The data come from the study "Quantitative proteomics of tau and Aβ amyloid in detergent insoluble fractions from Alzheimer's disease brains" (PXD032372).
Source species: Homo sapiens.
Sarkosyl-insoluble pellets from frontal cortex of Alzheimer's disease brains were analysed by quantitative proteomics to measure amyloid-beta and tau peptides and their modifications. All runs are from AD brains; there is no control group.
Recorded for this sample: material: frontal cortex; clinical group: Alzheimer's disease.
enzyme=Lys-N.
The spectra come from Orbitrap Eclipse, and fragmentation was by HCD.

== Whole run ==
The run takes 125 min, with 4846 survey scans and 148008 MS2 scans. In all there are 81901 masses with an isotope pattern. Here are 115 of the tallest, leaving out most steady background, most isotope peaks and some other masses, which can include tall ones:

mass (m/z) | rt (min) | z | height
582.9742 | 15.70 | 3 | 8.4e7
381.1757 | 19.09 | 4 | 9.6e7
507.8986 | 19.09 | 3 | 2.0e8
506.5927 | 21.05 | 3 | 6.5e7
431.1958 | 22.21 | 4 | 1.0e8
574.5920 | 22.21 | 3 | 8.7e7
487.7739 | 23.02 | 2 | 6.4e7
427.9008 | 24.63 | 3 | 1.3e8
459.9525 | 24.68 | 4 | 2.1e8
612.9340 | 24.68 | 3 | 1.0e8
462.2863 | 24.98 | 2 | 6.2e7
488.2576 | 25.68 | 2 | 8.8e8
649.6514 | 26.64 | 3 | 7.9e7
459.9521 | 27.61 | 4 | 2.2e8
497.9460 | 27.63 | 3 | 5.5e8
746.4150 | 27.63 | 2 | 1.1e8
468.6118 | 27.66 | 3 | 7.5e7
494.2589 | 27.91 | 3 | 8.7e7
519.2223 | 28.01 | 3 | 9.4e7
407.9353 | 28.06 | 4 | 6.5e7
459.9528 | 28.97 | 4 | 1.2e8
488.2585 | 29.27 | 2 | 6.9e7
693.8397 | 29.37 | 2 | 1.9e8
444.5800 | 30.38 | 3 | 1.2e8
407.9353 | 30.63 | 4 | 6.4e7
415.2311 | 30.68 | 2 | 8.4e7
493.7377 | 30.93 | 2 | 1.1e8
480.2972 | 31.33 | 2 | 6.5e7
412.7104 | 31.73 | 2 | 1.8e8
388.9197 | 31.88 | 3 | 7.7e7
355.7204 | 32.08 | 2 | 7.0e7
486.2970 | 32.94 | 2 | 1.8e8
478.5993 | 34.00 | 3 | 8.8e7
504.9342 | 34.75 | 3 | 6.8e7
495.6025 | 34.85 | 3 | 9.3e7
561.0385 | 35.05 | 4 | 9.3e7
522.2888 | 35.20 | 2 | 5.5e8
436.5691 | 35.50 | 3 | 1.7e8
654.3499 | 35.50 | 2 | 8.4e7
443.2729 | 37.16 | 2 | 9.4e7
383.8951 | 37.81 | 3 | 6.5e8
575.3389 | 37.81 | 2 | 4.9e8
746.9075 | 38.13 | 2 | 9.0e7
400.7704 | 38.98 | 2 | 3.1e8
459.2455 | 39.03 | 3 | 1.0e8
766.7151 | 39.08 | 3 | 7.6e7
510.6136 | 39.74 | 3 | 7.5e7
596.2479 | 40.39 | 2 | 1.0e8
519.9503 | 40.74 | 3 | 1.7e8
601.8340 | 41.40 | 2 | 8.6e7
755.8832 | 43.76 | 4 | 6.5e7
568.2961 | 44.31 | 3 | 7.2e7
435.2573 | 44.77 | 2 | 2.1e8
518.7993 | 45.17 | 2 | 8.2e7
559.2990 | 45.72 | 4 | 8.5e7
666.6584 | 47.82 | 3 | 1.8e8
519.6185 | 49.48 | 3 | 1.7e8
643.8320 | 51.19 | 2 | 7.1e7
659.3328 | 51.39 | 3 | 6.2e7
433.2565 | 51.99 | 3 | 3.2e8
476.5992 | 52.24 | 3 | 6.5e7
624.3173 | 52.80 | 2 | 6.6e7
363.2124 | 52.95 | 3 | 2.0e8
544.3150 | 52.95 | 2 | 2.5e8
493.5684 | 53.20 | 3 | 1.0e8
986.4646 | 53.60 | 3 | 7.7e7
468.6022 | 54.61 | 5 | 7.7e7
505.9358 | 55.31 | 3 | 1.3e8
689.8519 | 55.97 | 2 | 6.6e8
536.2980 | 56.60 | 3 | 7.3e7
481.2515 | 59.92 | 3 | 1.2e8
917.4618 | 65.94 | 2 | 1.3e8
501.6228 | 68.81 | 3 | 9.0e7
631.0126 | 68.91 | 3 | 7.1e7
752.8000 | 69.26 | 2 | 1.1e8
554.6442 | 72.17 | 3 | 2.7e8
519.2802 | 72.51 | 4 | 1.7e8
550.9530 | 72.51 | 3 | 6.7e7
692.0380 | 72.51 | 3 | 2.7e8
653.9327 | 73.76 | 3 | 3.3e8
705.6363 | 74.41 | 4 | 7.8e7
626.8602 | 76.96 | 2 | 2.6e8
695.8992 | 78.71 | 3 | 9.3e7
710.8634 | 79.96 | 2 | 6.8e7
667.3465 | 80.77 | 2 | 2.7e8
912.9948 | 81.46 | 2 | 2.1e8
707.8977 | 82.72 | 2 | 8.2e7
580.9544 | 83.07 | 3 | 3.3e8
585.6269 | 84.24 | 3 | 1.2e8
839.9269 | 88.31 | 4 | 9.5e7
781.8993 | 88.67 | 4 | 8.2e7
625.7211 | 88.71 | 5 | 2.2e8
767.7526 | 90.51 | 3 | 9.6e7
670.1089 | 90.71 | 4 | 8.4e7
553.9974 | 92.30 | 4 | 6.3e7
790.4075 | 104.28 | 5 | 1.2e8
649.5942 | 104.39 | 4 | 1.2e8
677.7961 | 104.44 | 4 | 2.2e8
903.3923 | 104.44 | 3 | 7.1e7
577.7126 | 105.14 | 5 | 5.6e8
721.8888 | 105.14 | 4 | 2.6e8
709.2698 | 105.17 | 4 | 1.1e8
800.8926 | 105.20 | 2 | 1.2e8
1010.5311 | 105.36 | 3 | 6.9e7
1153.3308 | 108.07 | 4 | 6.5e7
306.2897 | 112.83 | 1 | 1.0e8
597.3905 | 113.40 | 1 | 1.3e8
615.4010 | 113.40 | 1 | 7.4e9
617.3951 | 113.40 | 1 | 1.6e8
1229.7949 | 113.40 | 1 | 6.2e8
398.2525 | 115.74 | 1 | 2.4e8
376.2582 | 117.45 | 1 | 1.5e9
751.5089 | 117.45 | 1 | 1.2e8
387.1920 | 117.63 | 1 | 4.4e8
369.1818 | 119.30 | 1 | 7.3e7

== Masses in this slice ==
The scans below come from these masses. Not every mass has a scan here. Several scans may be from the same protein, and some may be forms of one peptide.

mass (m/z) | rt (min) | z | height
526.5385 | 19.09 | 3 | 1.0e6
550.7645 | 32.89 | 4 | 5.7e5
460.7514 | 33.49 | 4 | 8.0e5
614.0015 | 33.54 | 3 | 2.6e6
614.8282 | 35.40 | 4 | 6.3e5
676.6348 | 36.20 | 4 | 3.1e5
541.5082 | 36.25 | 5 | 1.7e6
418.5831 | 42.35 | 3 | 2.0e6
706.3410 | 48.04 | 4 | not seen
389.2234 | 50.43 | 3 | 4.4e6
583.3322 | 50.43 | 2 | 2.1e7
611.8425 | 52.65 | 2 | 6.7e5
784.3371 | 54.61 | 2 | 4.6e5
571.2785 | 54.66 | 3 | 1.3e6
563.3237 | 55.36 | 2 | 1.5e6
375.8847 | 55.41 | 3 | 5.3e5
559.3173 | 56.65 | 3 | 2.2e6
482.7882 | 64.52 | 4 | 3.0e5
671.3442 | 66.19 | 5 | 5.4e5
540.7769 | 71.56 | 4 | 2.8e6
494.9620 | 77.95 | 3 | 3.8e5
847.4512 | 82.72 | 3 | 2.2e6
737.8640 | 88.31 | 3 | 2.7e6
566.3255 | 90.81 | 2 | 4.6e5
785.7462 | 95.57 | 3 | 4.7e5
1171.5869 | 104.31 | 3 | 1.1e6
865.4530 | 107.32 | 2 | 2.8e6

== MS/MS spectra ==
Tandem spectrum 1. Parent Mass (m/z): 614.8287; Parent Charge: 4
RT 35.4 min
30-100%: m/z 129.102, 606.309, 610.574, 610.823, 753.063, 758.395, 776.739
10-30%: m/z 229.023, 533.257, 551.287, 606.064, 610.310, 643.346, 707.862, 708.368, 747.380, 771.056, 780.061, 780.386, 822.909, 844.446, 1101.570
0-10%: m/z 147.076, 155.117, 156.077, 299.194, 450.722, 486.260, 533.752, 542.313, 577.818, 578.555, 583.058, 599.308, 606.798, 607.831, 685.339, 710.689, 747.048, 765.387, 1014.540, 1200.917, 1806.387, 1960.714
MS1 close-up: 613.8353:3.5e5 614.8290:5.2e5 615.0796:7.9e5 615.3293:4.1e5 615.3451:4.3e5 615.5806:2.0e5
Explained peaks:
  147.076 y1
  1101.570 y10
  551.287 y10++
  607.831 y11++
  643.346 y12++
  707.862 y13++
  758.395 y14++
  822.909 y15++
  753.063 y20+++
  776.739 y21+++
  299.194 b5++
  599.308 y5-NH3
  610.574 precursor-NH3++++
  610.823 precursor-NH3++++ 13C
  708.368 y13++ 13C
Likeliest peptide: KAQRLSQETEALGRSQGRLEAQ
Assignment confidence: fairly high
Not ruled out: none
From: Nucleobindin-1 (NUCB1, Q02818)

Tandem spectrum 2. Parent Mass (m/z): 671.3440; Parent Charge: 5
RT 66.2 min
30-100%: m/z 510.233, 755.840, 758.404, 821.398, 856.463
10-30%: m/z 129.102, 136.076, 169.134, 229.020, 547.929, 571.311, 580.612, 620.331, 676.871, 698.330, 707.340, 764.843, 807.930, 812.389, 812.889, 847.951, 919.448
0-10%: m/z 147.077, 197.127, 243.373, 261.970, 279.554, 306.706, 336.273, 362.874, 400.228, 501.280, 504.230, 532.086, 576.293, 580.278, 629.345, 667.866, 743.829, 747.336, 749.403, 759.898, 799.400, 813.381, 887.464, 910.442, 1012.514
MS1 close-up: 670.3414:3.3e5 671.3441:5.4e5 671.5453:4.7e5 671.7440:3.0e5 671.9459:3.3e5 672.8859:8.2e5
Explained peaks:
  147.077 y1
  400.228 y3
  501.280 y4
  629.345 y5
  1012.514 y10
  620.331 y12++
  676.871 y13++
  758.404 y14++
  807.930 y15++
  856.463 y16++
  571.311 y16+++
  707.340 b11++
  764.843 b12++
  510.233 b12+++
  821.398 b13++
  547.929 b13+++
  580.278 b14+++
  919.448 b15++
  667.866 y13-H2O++
  749.403 y14-H2O++
  847.951 y16-NH3++
  576.293 b9-H2O++
  698.330 b11-H2O++
  755.840 b12-H2O++
  812.389 b13-H2O++
  910.442 b15-H2O++
  169.134 internal PV-CO
  197.127 internal PV
  136.076 immonium Y
  812.889 b13-H2O++ 13C
Likeliest peptide: [+42.0106]-ADRRRAWNTEDDLPVYLARPGSAAQTPRQ
Assignment confidence: fairly high
Not ruled out: none
From: Isoform LCRMP-1 of Dihydropyrimidinase-related protein 1 (CRMP1, Q14194-2)

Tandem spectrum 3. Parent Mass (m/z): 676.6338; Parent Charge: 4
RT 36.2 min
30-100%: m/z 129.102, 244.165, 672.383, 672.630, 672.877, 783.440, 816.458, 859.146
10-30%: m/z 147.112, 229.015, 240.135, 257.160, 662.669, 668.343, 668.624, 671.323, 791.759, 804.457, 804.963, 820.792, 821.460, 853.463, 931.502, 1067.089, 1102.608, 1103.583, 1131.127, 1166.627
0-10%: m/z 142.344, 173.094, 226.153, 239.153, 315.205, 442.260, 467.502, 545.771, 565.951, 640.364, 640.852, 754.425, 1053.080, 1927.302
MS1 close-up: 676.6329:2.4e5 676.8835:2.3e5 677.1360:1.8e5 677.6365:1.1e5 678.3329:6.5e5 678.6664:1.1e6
Explained peaks:
  147.112 y1
  244.165 y2
  315.205 y3
  804.457 y15++
  1102.608 y20++
  1131.127 y21++
  754.425 y21+++
  783.440 y22+++
  816.458 y23+++
  859.146 y24+++
  257.160 b2
  820.792 b23+++
  129.102 y1-H2O
  226.153 y2-H2O
  640.364 y7-NH3
  239.153 b2-H2O
  240.135 b2-NH3
  672.383 precursor-NH3++++
  672.630 precursor-NH3++++ 13C
  672.877 precursor-NH3++++ 13C2
  804.963 y15++ 13C
Likeliest peptide: KQVSGPERTIPITREEKPAVTAAPK
Assignment confidence: fairly high
Not ruled out: none
From: Alpha-crystallin B chain (CRYAB, P02511)

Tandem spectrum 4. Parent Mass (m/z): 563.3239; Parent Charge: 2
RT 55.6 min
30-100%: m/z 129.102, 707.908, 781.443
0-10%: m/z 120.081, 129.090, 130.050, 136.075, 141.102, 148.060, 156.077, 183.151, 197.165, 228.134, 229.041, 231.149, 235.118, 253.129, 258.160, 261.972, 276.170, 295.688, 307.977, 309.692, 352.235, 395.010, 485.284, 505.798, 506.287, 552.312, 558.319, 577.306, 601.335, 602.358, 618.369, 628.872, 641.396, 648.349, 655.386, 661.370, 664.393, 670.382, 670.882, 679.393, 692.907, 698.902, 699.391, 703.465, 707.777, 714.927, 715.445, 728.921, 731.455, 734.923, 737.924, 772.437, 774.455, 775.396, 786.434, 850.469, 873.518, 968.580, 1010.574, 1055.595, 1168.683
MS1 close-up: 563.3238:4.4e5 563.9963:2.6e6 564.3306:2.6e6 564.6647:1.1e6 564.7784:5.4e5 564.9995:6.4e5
Explained peaks:
  253.129 y2
  850.469 y8
  276.170 b2
  661.370 b6
  774.455 b7
  873.518 b8
  1010.574 b9
  505.798 b9++
  235.118 y2-H2O
  258.160 b2-H2O
  120.081 immonium F
Likeliest peptide: KFGTINIVHP
Assignment confidence: fairly high
Not ruled out: none
From: Phosphoserine aminotransferase (PSAT1, Q9Y617)

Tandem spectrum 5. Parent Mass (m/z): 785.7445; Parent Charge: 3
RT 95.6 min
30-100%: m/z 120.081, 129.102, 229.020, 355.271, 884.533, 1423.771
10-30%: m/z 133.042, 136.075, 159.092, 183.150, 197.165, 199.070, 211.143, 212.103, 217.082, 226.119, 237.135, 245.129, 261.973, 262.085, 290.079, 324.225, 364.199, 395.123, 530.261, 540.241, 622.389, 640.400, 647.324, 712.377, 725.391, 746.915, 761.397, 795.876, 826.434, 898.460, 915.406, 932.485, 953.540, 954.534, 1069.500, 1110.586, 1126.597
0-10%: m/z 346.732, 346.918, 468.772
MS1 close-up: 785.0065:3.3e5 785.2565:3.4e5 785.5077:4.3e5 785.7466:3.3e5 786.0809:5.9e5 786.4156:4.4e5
Explained peaks:
  395.123 y3
  932.485 y8
  355.271 b3
  640.400 b6
  884.533 b8
  1423.771 b13
  712.377 b13++
  217.082 y2-H2O
  622.389 b6-H2O
  530.261 internal PSTPF
  540.241 internal PQEGQ
  120.081 immonium F
  133.042 immonium C(cam)
Likeliest peptide: KIIPSTPFPQEGQPLILTC[+57.0215]ES
Assignment confidence: fairly high
Not ruled out: none
From: Cell adhesion molecule 2 (CADM2, Q8N3J6)

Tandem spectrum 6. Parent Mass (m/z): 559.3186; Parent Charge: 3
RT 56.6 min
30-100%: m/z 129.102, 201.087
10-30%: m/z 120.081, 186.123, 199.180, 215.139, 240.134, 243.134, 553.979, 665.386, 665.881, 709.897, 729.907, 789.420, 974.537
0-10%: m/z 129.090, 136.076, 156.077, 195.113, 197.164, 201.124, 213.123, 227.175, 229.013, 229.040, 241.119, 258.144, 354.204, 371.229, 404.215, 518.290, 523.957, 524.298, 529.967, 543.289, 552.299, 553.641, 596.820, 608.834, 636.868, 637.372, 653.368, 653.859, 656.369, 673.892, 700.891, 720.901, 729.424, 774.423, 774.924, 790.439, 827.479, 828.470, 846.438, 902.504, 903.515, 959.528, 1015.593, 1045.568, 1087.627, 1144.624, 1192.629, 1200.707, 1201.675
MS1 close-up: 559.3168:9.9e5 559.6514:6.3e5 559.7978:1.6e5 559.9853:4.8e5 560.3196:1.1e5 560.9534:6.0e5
Explained peaks:
  404.215 y4
  1045.568 y10
  1192.629 y11
  596.820 y11++
  653.368 y12++
  709.897 y13++
  774.423 y14++
  258.144 b2
  371.229 b3
  636.868 b11++
  665.386 b12++
  729.424 b13++
  201.087 y2-H2O
  700.891 y13-H2O++
  240.134 b2-H2O
  241.119 b2-NH3
  354.204 b3-NH3
  656.369 b12-H2O++
  720.901 b13-NH3++
  553.641 precursor-NH3+++
  120.081 immonium F
  553.979 precursor-NH3+++ 13C
  637.372 b11++ 13C
  774.924 y14++ 13C
Likeliest peptide: KELIFSARVLDGKEA
Assignment confidence: high
Not ruled out: none
From: Methylglutaconyl-CoA hydratase, mitochondrial (AUH, Q13825)

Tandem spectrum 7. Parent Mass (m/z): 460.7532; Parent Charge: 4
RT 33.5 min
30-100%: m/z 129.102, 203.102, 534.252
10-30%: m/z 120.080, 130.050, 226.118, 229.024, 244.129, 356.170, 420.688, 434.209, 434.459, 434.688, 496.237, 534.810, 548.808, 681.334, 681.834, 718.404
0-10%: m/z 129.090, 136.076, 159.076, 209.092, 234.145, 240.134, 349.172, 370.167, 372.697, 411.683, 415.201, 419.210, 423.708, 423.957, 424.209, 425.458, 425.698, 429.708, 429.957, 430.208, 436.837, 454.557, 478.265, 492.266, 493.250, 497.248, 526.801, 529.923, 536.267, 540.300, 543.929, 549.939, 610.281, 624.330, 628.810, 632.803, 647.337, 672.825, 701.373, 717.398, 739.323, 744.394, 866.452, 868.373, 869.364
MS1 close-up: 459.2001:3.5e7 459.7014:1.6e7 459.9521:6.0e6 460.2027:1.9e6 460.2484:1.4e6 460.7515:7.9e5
Explained peaks:
  534.252 y4
  647.337 y5
  744.394 y6
  372.697 y6++
  492.266 b9++
  548.808 b10++
  130.050 y1-H2O
  240.134 b2-NH3
  120.080 b2-H2O++
  540.300 b10-NH3++
  226.118 internal VSG-H2O
  244.129 internal VSG
Likeliest peptide: KQVSGPERTIPITREE
Assignment confidence: fairly high
Not ruled out: none
From: Alpha-crystallin B chain (CRYAB, P02511)

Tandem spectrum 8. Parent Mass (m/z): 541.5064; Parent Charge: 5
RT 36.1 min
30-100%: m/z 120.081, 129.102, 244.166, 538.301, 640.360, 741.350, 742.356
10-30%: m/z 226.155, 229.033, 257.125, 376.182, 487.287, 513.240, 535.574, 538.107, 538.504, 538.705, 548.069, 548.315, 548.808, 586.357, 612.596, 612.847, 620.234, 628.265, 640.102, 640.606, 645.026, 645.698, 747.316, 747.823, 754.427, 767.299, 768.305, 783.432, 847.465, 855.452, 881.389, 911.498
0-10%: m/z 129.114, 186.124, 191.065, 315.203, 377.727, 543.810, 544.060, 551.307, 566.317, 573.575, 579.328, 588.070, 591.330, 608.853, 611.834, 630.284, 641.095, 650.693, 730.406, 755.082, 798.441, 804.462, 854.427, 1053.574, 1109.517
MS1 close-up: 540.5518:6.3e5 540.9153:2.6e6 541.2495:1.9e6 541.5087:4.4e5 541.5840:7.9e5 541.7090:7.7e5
Same neutral mass as scan 3, in a different charge state and at about the same time. Recurring here: that scan's y2, y3, y15++, y21+++ and y22+++.
Explained peaks:
  244.166 y2
  315.203 y3
  487.287 y5
  586.357 y6
  377.727 y8++
  804.462 y15++
  754.427 y21+++
  783.432 y22+++
  548.808 b10++
  911.498 b16++
  650.693 b17+++
  129.102 y1-H2O
  226.155 y2-H2O
  640.360 y7-NH3
  120.081 b2-H2O++
  579.328 b6-H2O
  538.107 precursor-NH3^5
  129.114 immonium R
Likeliest peptide: KQVSGPERTIPITREEKPAVTAAPK
Assignment confidence: fairly high
Not ruled out: none
From: Alpha-crystallin B chain (CRYAB, P02511)
Likely co-fragmented peptide: KSEDC[+57.0215]FILDHGKDG/3 at m/z 540.92, with y2 191.065, y4 376.182, y5 513.240, b5 620.234, y7 741.350, b6 767.299

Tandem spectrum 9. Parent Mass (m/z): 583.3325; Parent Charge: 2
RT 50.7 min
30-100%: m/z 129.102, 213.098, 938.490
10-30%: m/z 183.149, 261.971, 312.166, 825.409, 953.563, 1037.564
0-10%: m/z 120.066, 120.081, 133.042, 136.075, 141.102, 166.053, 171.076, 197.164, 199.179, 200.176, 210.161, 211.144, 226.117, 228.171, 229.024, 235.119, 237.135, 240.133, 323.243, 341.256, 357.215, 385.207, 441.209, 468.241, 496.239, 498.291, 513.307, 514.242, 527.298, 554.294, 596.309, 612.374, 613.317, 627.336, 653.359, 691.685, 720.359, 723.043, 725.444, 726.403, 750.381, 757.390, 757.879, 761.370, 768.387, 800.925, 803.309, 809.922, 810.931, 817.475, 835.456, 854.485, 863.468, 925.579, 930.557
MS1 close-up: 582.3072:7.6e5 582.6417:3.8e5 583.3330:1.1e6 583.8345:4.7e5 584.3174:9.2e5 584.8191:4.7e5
Explained peaks:
  213.098 y2
  312.166 y3
  441.209 y4
  554.294 y5
  653.359 y6
  768.387 y7
  825.409 y8
  938.490 y9
  1037.564 y10
  228.171 b2
  341.256 b3
  513.307 b5
  612.374 b6
  725.444 b7
  854.485 b8
  953.563 b9
  750.381 y7-H2O
  210.161 b2-H2O
  211.144 b2-NH3
  323.243 b3-H2O
  200.176 a2
  237.135 internal VH
  385.207 internal VLGD
Likeliest peptide: KVLGDVIEVHG
Assignment confidence: high
Not ruled out: none
From: Alpha-crystallin B chain (CRYAB, P02511)

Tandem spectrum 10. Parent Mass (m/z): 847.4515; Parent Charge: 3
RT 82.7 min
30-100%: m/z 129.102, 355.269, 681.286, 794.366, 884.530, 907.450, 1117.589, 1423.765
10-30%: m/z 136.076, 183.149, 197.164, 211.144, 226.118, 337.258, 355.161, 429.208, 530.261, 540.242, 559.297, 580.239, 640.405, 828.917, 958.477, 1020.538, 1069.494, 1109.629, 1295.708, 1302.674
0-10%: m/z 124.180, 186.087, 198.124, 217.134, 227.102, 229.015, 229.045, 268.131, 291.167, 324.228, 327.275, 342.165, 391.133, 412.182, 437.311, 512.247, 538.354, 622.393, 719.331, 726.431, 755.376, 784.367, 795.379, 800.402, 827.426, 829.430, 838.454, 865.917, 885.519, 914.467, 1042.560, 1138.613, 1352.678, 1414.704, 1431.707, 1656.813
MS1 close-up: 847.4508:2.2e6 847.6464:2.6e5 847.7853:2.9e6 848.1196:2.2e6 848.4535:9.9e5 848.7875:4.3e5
Compared with scan 5, the neutral mass is about 185.12 Da heavier. The peaks in common include that scan's b3, b6, b8 and b13. Moved by the same mass: that scan's y3 to 580.239 (y5 here), y8 to 1117.589 (y10 here).
Explained peaks:
  291.167 y3
  580.239 y5
  681.286 y6
  794.366 y7
  907.450 y8
  1020.538 y9
  1117.589 y10
  559.297 y10++
  1302.674 y12
  1431.707 y13
  1656.813 y15
  828.917 y15++
  355.269 b3
  640.405 b6
  884.530 b8
  1109.629 b10
  1295.708 b12
  1423.765 b13
  1414.704 y13-NH3
  337.258 b3-H2O
  622.393 b6-H2O
  327.275 a3
  183.149 internal IP-CO
  186.087 internal GQ
  198.124 internal PQ-CO
  211.144 internal IP
  226.118 internal PQ
  324.228 internal IIP
  355.161 internal PQE
  412.182 internal PQEG
  437.311 internal PLIL
  530.261 internal PSTPF
  540.242 internal PQEGQ
Likeliest peptide: KIIPSTPFPQEGQPLILTC[+57.0215]ESKG
Assignment confidence: high
Not ruled out: none
From: Cell adhesion molecule 2 (CADM2, Q8N3J6)

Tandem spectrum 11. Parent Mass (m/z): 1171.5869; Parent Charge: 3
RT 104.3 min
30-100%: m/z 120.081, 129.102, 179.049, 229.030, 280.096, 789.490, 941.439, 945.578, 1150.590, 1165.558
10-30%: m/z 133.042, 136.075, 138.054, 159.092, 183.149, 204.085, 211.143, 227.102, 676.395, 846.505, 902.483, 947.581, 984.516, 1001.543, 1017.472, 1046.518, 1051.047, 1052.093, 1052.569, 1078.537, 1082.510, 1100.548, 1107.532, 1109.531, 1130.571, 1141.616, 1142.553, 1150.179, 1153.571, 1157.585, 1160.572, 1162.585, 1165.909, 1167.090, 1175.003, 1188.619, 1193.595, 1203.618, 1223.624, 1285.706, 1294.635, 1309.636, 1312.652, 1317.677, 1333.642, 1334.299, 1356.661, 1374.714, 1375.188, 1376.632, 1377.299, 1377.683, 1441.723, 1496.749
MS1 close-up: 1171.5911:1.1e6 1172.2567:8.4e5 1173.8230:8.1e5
Explained peaks:
  179.049 y1
  280.096 y2
  1333.642 y24++
  676.395 b6
  789.490 b7
  846.505 b8
  945.578 b9
  1052.093 b20++
  1141.616 b22-NH3++
  1165.558 precursor-NH3+++
  120.081 immonium F
  133.042 immonium C(cam)
  136.075 immonium Y
Likeliest peptide: KAYLTVLGVPEKPQISGFSSPVM[+15.9949]EGDLMQLTC[+57.0215] isolated at M+1
Assignment confidence: very low
Not ruled out: KAYLTVLGVPEKPQISGFSSPVMEGDLM[+15.9949]QLTC[+57.0215] isolated at M+1 (very low); KAYLTVLGVPEKPQ[+0.9840]ISGFSSPVM[+15.9949]EGDLMQLTC[+57.0215] (very low)
From: Cell adhesion molecule 2 (CADM2, Q8N3J6), if the peptide is right

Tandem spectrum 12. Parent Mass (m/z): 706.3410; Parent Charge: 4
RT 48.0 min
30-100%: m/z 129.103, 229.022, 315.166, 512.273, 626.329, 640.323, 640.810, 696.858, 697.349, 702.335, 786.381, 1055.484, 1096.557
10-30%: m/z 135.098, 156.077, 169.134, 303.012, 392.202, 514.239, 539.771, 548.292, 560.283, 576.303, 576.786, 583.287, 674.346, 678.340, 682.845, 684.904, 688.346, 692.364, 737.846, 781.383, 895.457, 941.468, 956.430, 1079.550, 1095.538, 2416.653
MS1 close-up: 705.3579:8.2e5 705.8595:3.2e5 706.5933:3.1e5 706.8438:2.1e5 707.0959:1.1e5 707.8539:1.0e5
Explained peaks:
  678.340 y6
  702.335 y13++
  737.846 y14++
  786.381 y15++
  1055.484 b9
  129.103 y1-H2O
Likeliest peptide: KFHPDTDDVPVPAPAGDQKEVDTSEK
Assignment confidence: low
Not ruled out: none
From: Nucleobindin-1 (NUCB1, Q02818), if the peptide is right

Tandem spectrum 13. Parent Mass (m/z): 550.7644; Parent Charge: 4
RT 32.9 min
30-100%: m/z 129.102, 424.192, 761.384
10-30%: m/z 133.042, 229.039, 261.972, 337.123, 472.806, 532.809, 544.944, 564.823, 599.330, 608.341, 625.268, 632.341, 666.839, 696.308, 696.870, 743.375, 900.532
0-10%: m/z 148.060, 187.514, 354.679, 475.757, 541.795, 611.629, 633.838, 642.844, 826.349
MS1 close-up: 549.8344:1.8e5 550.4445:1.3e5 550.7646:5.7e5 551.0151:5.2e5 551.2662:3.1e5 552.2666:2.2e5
Explained peaks:
  424.192 y4
  625.268 y6
  696.308 y7
  564.823 b11++
  608.341 b12++
  599.330 b12-H2O++
  133.042 immonium C(cam)
Likeliest peptide: KVTSALSRDGISC[+57.0215]EASNPHGN
Assignment confidence: fairly high
Not ruled out: none
From: Basal cell adhesion molecule (BCAM, P50895)

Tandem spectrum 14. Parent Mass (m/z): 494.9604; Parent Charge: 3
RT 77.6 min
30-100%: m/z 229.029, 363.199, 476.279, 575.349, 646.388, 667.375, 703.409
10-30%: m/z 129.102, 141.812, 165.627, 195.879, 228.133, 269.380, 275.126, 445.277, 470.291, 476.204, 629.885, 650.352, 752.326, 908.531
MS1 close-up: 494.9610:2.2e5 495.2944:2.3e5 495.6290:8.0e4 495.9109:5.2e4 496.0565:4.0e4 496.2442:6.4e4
Explained peaks:
  363.199 y3
  476.279 y4
  575.349 y5
  646.388 y6
  703.409 y7
  667.375 b6
  908.531 b9
  650.352 b6-NH3
  228.133 internal NI
Likeliest peptide: DPKIVNIGAVLSTR
Assignment confidence: fairly high
Not ruled out: none
From: Glutamate receptor ionotropic, NMDA 1 (GRIN1, Q05586)

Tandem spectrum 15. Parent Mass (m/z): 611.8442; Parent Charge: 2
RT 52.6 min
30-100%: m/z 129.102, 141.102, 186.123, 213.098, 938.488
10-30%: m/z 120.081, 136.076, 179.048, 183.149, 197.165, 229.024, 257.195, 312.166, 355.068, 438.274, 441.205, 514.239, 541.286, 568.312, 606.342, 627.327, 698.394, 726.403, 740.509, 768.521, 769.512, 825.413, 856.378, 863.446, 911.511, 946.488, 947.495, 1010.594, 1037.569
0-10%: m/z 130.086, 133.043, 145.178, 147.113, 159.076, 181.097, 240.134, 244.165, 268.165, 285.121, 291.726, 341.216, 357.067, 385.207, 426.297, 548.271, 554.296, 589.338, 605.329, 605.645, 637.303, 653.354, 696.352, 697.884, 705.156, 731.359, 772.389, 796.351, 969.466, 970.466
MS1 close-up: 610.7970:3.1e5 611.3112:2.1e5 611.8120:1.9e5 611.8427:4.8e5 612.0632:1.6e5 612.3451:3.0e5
Compared with scan 9, this peptide measures about 57.02 Da heavier. The peaks in common include scan 9's y2, y3, y4, y5, y6, y8, y9 and y10. Moved by the same mass: scan 9's b8 to 911.511, b9 to 1010.594.
Explained peaks:
  213.098 y2
  312.166 y3
  441.205 y4
  554.296 y5
  653.354 y6
  825.413 y8
  938.488 y9
  1037.569 y10
  186.123 b1
  911.511 b8
  1010.594 b9
  268.165 b2-NH3
  438.274 b4-NH3
  257.195 a2
  385.207 internal VLGD
Likeliest peptide: [+57.0215]-KVLGDVIEVHG
Assignment confidence: medium
Not ruled out: K[+57.0215]VLGDVIEVHG (very low)
From: Alpha-crystallin B chain (CRYAB, P02511)

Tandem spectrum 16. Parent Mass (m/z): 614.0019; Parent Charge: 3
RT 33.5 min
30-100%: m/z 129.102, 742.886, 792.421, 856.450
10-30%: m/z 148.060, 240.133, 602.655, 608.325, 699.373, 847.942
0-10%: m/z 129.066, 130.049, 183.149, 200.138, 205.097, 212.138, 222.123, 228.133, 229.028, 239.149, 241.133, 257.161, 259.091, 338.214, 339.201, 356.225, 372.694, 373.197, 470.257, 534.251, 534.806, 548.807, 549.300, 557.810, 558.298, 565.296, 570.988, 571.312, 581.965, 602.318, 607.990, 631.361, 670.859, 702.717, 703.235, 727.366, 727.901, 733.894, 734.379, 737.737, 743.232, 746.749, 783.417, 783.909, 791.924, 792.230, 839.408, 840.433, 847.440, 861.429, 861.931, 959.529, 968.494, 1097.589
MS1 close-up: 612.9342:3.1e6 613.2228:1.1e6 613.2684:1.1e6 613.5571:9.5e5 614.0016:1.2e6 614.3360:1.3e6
Same neutral mass as scan 7, at another charge and at about the same time. The peaks in common include scan 7's b10++, y4 and y6++.
Explained peaks:
  148.060 y1
  534.251 y4
  372.694 y6++
  557.810 y9++
  670.859 y11++
  699.373 y12++
  742.886 y13++
  792.421 y14++
  856.450 y15++
  257.161 b2
  356.225 b3
  548.807 b10++
  130.049 y1-H2O
  259.091 y2-H2O
  727.366 y6-NH3
  840.433 y7-NH3
  1097.589 y9-NH3
  549.300 y9-NH3++
  734.379 y13-NH3++
  783.417 y14-H2O++
  783.909 y14-NH3++
  847.440 y15-H2O++
  847.942 y15-NH3++
  239.149 b2-H2O
  240.133 b2-NH3
  338.214 b3-H2O
  339.201 b3-NH3
  607.990 precursor-H2O+++
  608.325 precursor-NH3+++
  200.138 internal QV-CO
  228.133 internal QV
Likeliest peptide: KQVSGPERTIPITREE
Assignment confidence: high
Not ruled out: none
From: Alpha-crystallin B chain (CRYAB, P02511)

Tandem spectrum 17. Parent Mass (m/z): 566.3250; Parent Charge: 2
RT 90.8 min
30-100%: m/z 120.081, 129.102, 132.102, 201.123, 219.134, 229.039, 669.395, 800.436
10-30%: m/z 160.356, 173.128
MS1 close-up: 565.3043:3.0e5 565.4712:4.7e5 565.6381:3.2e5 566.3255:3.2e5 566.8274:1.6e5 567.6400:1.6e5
Explained peaks:
  132.102 y1
  219.134 y2
  669.395 b6
  800.436 b7
  201.123 y2-H2O
Likeliest peptide: KALELNMLSL
Assignment confidence: fairly high
Not ruled out: none
From: Phosphoserine aminotransferase (PSAT1, Q9Y617)

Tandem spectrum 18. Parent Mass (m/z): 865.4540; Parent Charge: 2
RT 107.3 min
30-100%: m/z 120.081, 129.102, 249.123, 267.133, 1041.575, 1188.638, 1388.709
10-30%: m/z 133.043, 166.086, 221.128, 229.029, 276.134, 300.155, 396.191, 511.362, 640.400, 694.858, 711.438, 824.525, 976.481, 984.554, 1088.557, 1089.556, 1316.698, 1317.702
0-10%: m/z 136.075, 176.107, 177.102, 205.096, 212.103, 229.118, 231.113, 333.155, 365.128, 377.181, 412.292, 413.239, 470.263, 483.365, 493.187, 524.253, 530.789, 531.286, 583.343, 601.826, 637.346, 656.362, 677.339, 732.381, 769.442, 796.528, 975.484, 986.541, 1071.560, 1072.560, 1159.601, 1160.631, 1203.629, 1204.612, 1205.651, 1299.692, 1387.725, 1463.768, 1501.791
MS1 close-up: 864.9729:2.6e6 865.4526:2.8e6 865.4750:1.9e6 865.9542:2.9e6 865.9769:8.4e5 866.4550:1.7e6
Explained peaks:
  166.086 y1
  267.133 y2
  412.292 b4
  511.362 b5
  640.400 b6
  711.438 b7
  824.525 b8
  984.554 b9
  1041.575 b10
  1188.638 b11
  1316.698 b12
  1463.768 b13
  732.381 b13++
  249.123 y2-H2O
  396.191 y3-H2O
  524.253 y4-H2O
  1299.692 b12-NH3
  483.365 a5
  796.528 a8
  177.102 internal GF-CO
  205.096 internal GF
  229.118 internal VE
  276.134 internal FQ
  300.155 internal VEA
  333.155 internal GFQ
  365.128 internal C[+57.0215]GF
  377.181 internal QFT
  413.239 internal LVEA
  493.187 internal C[+57.0215]GFQ
  120.081 immonium F
  133.043 immonium C(cam)
  1317.702 b12 13C
Likeliest peptide: KIGLVEALC[+57.0215]GFQFTF
Assignment confidence: high
Not ruled out: none
From: DnaJ homolog subfamily A member 2 (DNAJA2, O60884)

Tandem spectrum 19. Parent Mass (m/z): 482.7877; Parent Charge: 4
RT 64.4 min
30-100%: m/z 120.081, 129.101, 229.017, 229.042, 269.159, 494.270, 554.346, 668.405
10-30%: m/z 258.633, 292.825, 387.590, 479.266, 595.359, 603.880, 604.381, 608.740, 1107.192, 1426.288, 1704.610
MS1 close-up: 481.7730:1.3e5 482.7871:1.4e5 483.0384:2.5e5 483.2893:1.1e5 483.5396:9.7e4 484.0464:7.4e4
Explained peaks:
  269.159 y2
  494.270 y4
  129.101 b2++
  554.346 b9++
  603.880 b10++
  668.405 b11++
  604.381 b10++ 13C
Likeliest peptide: KKLLERLPEVEVPQHL
Assignment confidence: fairly high
Not ruled out: none
From: Nucleobindin-1 (NUCB1, Q02818)

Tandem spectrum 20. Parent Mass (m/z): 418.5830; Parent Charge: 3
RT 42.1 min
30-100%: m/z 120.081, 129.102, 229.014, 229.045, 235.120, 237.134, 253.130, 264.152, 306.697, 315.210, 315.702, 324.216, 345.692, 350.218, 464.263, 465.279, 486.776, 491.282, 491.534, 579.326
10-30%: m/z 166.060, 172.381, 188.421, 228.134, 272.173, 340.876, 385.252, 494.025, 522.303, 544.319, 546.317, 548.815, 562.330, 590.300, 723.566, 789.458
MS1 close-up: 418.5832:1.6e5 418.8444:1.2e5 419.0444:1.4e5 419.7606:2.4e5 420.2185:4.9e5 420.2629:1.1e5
Explained peaks:
  253.130 y2
  465.279 y4
  579.326 y5
  129.102 b2++
  562.330 b5
  789.458 b7
  235.120 y2-H2O
  544.319 b5-H2O
  350.218 internal IVH
  464.263 internal NIVH
  120.081 immonium F
Likeliest peptide: KKFGTINIVHP
Assignment confidence: high
Not ruled out: none
From: Phosphoserine aminotransferase (PSAT1, Q9Y617)

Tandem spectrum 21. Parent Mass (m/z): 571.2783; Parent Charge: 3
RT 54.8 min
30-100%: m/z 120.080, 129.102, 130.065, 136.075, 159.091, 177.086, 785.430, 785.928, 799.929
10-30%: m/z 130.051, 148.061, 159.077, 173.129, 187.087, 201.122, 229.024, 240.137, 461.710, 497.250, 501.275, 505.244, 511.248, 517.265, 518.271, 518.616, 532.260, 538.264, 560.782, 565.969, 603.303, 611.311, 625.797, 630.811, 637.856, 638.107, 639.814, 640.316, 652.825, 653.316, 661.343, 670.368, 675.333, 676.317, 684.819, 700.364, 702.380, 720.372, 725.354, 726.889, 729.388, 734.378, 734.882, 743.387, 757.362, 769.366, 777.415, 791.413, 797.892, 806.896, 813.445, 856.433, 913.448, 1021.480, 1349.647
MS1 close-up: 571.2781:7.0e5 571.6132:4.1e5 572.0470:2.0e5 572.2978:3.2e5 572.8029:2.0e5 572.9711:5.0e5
Explained peaks:
  177.086 y2
  461.710 b8++
  1021.480 b9
  511.248 b9++
  560.782 b10++
  611.311 b11++
  639.814 b12++
  1349.647 b13
  675.333 b13++
  159.077 y2-H2O
  240.137 b3-NH3
  120.080 b3-H2O++
  630.811 b12-H2O++
  136.075 immonium Y
  159.091 immonium W
  640.316 b12++ 13C
Likeliest peptide: KAGRC[+57.0215]ADYVVTGAWSA
Assignment confidence: fairly high
Not ruled out: none
From: Phosphoserine aminotransferase (PSAT1, Q9Y617)

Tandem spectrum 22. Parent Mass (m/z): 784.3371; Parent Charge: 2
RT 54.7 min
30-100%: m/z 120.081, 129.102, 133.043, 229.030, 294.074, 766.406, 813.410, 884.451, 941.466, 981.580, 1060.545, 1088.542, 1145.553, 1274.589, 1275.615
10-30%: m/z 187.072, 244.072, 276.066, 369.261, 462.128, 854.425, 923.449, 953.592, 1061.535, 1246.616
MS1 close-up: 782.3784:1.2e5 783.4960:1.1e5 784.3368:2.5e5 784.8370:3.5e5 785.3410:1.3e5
Explained peaks:
  294.074 y2
  369.261 b3
  813.410 b7
  884.451 b8
  941.466 b9
  1088.542 b10
  1145.553 b11
  1274.589 b12
  276.066 y2-H2O
  462.128 y4-H2O
  923.449 b9-H2O
  1060.545 a10
  187.072 internal GE
  120.081 immonium F
  133.043 immonium C(cam)
Likeliest peptide: RLVGEEEAGFGEC[+57.0215]D
Assignment confidence: high
Not ruled out: none
From: Endonuclease domain-containing 1 protein (ENDOD1, O94919)

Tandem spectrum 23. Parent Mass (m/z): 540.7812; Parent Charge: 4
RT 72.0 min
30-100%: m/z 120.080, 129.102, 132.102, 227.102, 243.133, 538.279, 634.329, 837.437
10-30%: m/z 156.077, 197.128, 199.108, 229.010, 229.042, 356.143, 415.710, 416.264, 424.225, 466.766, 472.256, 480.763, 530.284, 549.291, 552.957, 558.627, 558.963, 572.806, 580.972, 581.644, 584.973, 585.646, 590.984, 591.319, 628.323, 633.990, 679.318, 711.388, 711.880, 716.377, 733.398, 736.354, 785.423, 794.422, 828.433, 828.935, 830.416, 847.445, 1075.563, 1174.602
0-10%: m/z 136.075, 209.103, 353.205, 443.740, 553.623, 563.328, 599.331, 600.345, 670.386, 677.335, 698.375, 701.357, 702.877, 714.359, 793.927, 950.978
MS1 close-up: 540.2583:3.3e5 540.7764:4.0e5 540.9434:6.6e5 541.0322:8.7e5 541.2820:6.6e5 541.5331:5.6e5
Explained peaks:
  132.102 y1
  714.359 y12++
  634.329 b5
  733.398 b6
  847.445 b7
  424.225 b7++
  480.763 b8++
  1075.563 b9
  538.279 b9++
  1174.602 b10
  793.927 b13++
  837.437 b14++
  558.627 b14+++
  590.984 b15+++
  633.990 b16+++
  243.133 y2-H2O
  227.102 b2-NH3
  716.377 b6-NH3
  830.416 b7-NH3
  415.710 b7-NH3++
  472.256 b8-NH3++
  711.388 b12-H2O++
  711.880 b12-NH3++
  785.423 b13-NH3++
  828.433 b14-H2O++
  828.935 b14-NH3++
  356.143 internal PEE
  120.080 immonium F
  558.963 b14+++ 13C
  591.319 b15+++ 13C
  794.422 b13++ 13C
Likeliest peptide: KDRFSVNLDVKHFSPEEL
Assignment confidence: high
Not ruled out: none
From: Alpha-crystallin B chain (CRYAB, P02511)

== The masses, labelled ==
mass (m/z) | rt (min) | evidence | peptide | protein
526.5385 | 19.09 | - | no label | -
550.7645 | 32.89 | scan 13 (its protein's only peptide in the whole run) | KVTSALSRDGISC[+57.0215]EASNPHGN | BCAM (rests on one peptide)
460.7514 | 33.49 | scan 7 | KQVSGPERTIPITREE | CRYAB
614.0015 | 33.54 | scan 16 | KQVSGPERTIPITREE | CRYAB
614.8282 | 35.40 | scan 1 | KAQRLSQETEALGRSQGRLEAQ | NUCB1
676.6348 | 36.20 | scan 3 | KQVSGPERTIPITREEKPAVTAAPK | CRYAB
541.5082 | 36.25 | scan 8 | KQVSGPERTIPITREEKPAVTAAPK | CRYAB
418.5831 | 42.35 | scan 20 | KKFGTINIVHP | PSAT1
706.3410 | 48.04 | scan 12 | KFHPDTDDVPVPAPAGDQKEVDTSEK (uncertain) | NUCB1, if the peptide is right
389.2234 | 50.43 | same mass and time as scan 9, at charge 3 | KVLGDVIEVHG | CRYAB
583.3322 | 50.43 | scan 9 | KVLGDVIEVHG | CRYAB
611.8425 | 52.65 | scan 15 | [+57.0215]-KVLGDVIEVHG (site uncertain) | CRYAB
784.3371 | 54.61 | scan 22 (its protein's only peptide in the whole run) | RLVGEEEAGFGEC[+57.0215]D | ENDOD1 (rests on one peptide)
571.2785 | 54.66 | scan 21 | KAGRC[+57.0215]ADYVVTGAWSA | PSAT1
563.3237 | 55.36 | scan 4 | KFGTINIVHP | PSAT1
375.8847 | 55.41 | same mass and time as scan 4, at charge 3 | KFGTINIVHP | PSAT1
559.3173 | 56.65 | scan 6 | KELIFSARVLDGKEA | AUH
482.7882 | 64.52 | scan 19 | KKLLERLPEVEVPQHL | NUCB1
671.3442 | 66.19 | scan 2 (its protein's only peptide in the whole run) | [+42.0106]-ADRRRAWNTEDDLPVYLARPGSAAQTPRQ | CRMP1 (rests on one peptide)
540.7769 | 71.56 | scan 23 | KDRFSVNLDVKHFSPEEL | CRYAB
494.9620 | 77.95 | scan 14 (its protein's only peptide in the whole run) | DPKIVNIGAVLSTR | GRIN1 (rests on one peptide)
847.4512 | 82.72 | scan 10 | KIIPSTPFPQEGQPLILTC[+57.0215]ESKG | CADM2
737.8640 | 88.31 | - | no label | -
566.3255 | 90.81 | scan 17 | KALELNMLSL | PSAT1
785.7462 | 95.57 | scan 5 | KIIPSTPFPQEGQPLILTC[+57.0215]ES | CADM2
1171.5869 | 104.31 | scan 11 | KAYLTVLGVPEKPQISGFSSPVM[+15.9949]EGDLMQLTC[+57.0215] isolated at M+1 (only a guess) | CADM2, if the peptide is right
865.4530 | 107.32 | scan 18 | KIGLVEALC[+57.0215]GFQFTF | DNAJA2

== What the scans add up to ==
- Scans 1 and 19: 2 peptides of Nucleobindin-1 (NUCB1, Q02818). These scans cover residues 364-385 and 446-461 of its 461 residues. Scan 12 may belong here too.
- Scans 3, 7, 8, 9, 15, 16 and 23: 4 peptides of Alpha-crystallin B chain (CRYAB, P02511). These scans cover residues 72-89, 92-102 and 150-174 of its 175 residues.
- Scans 4, 17, 20 and 21: 4 peptides of Phosphoserine aminotransferase (PSAT1, Q9Y617). These scans cover residues 94-109, 116-126 and 323-332 of its 370 residues.
- Scans 5 and 10: 2 peptides of Cell adhesion molecule 2 (CADM2, Q8N3J6). These scans cover residues 230-252 of its 435 residues. Scan 11 may belong here too.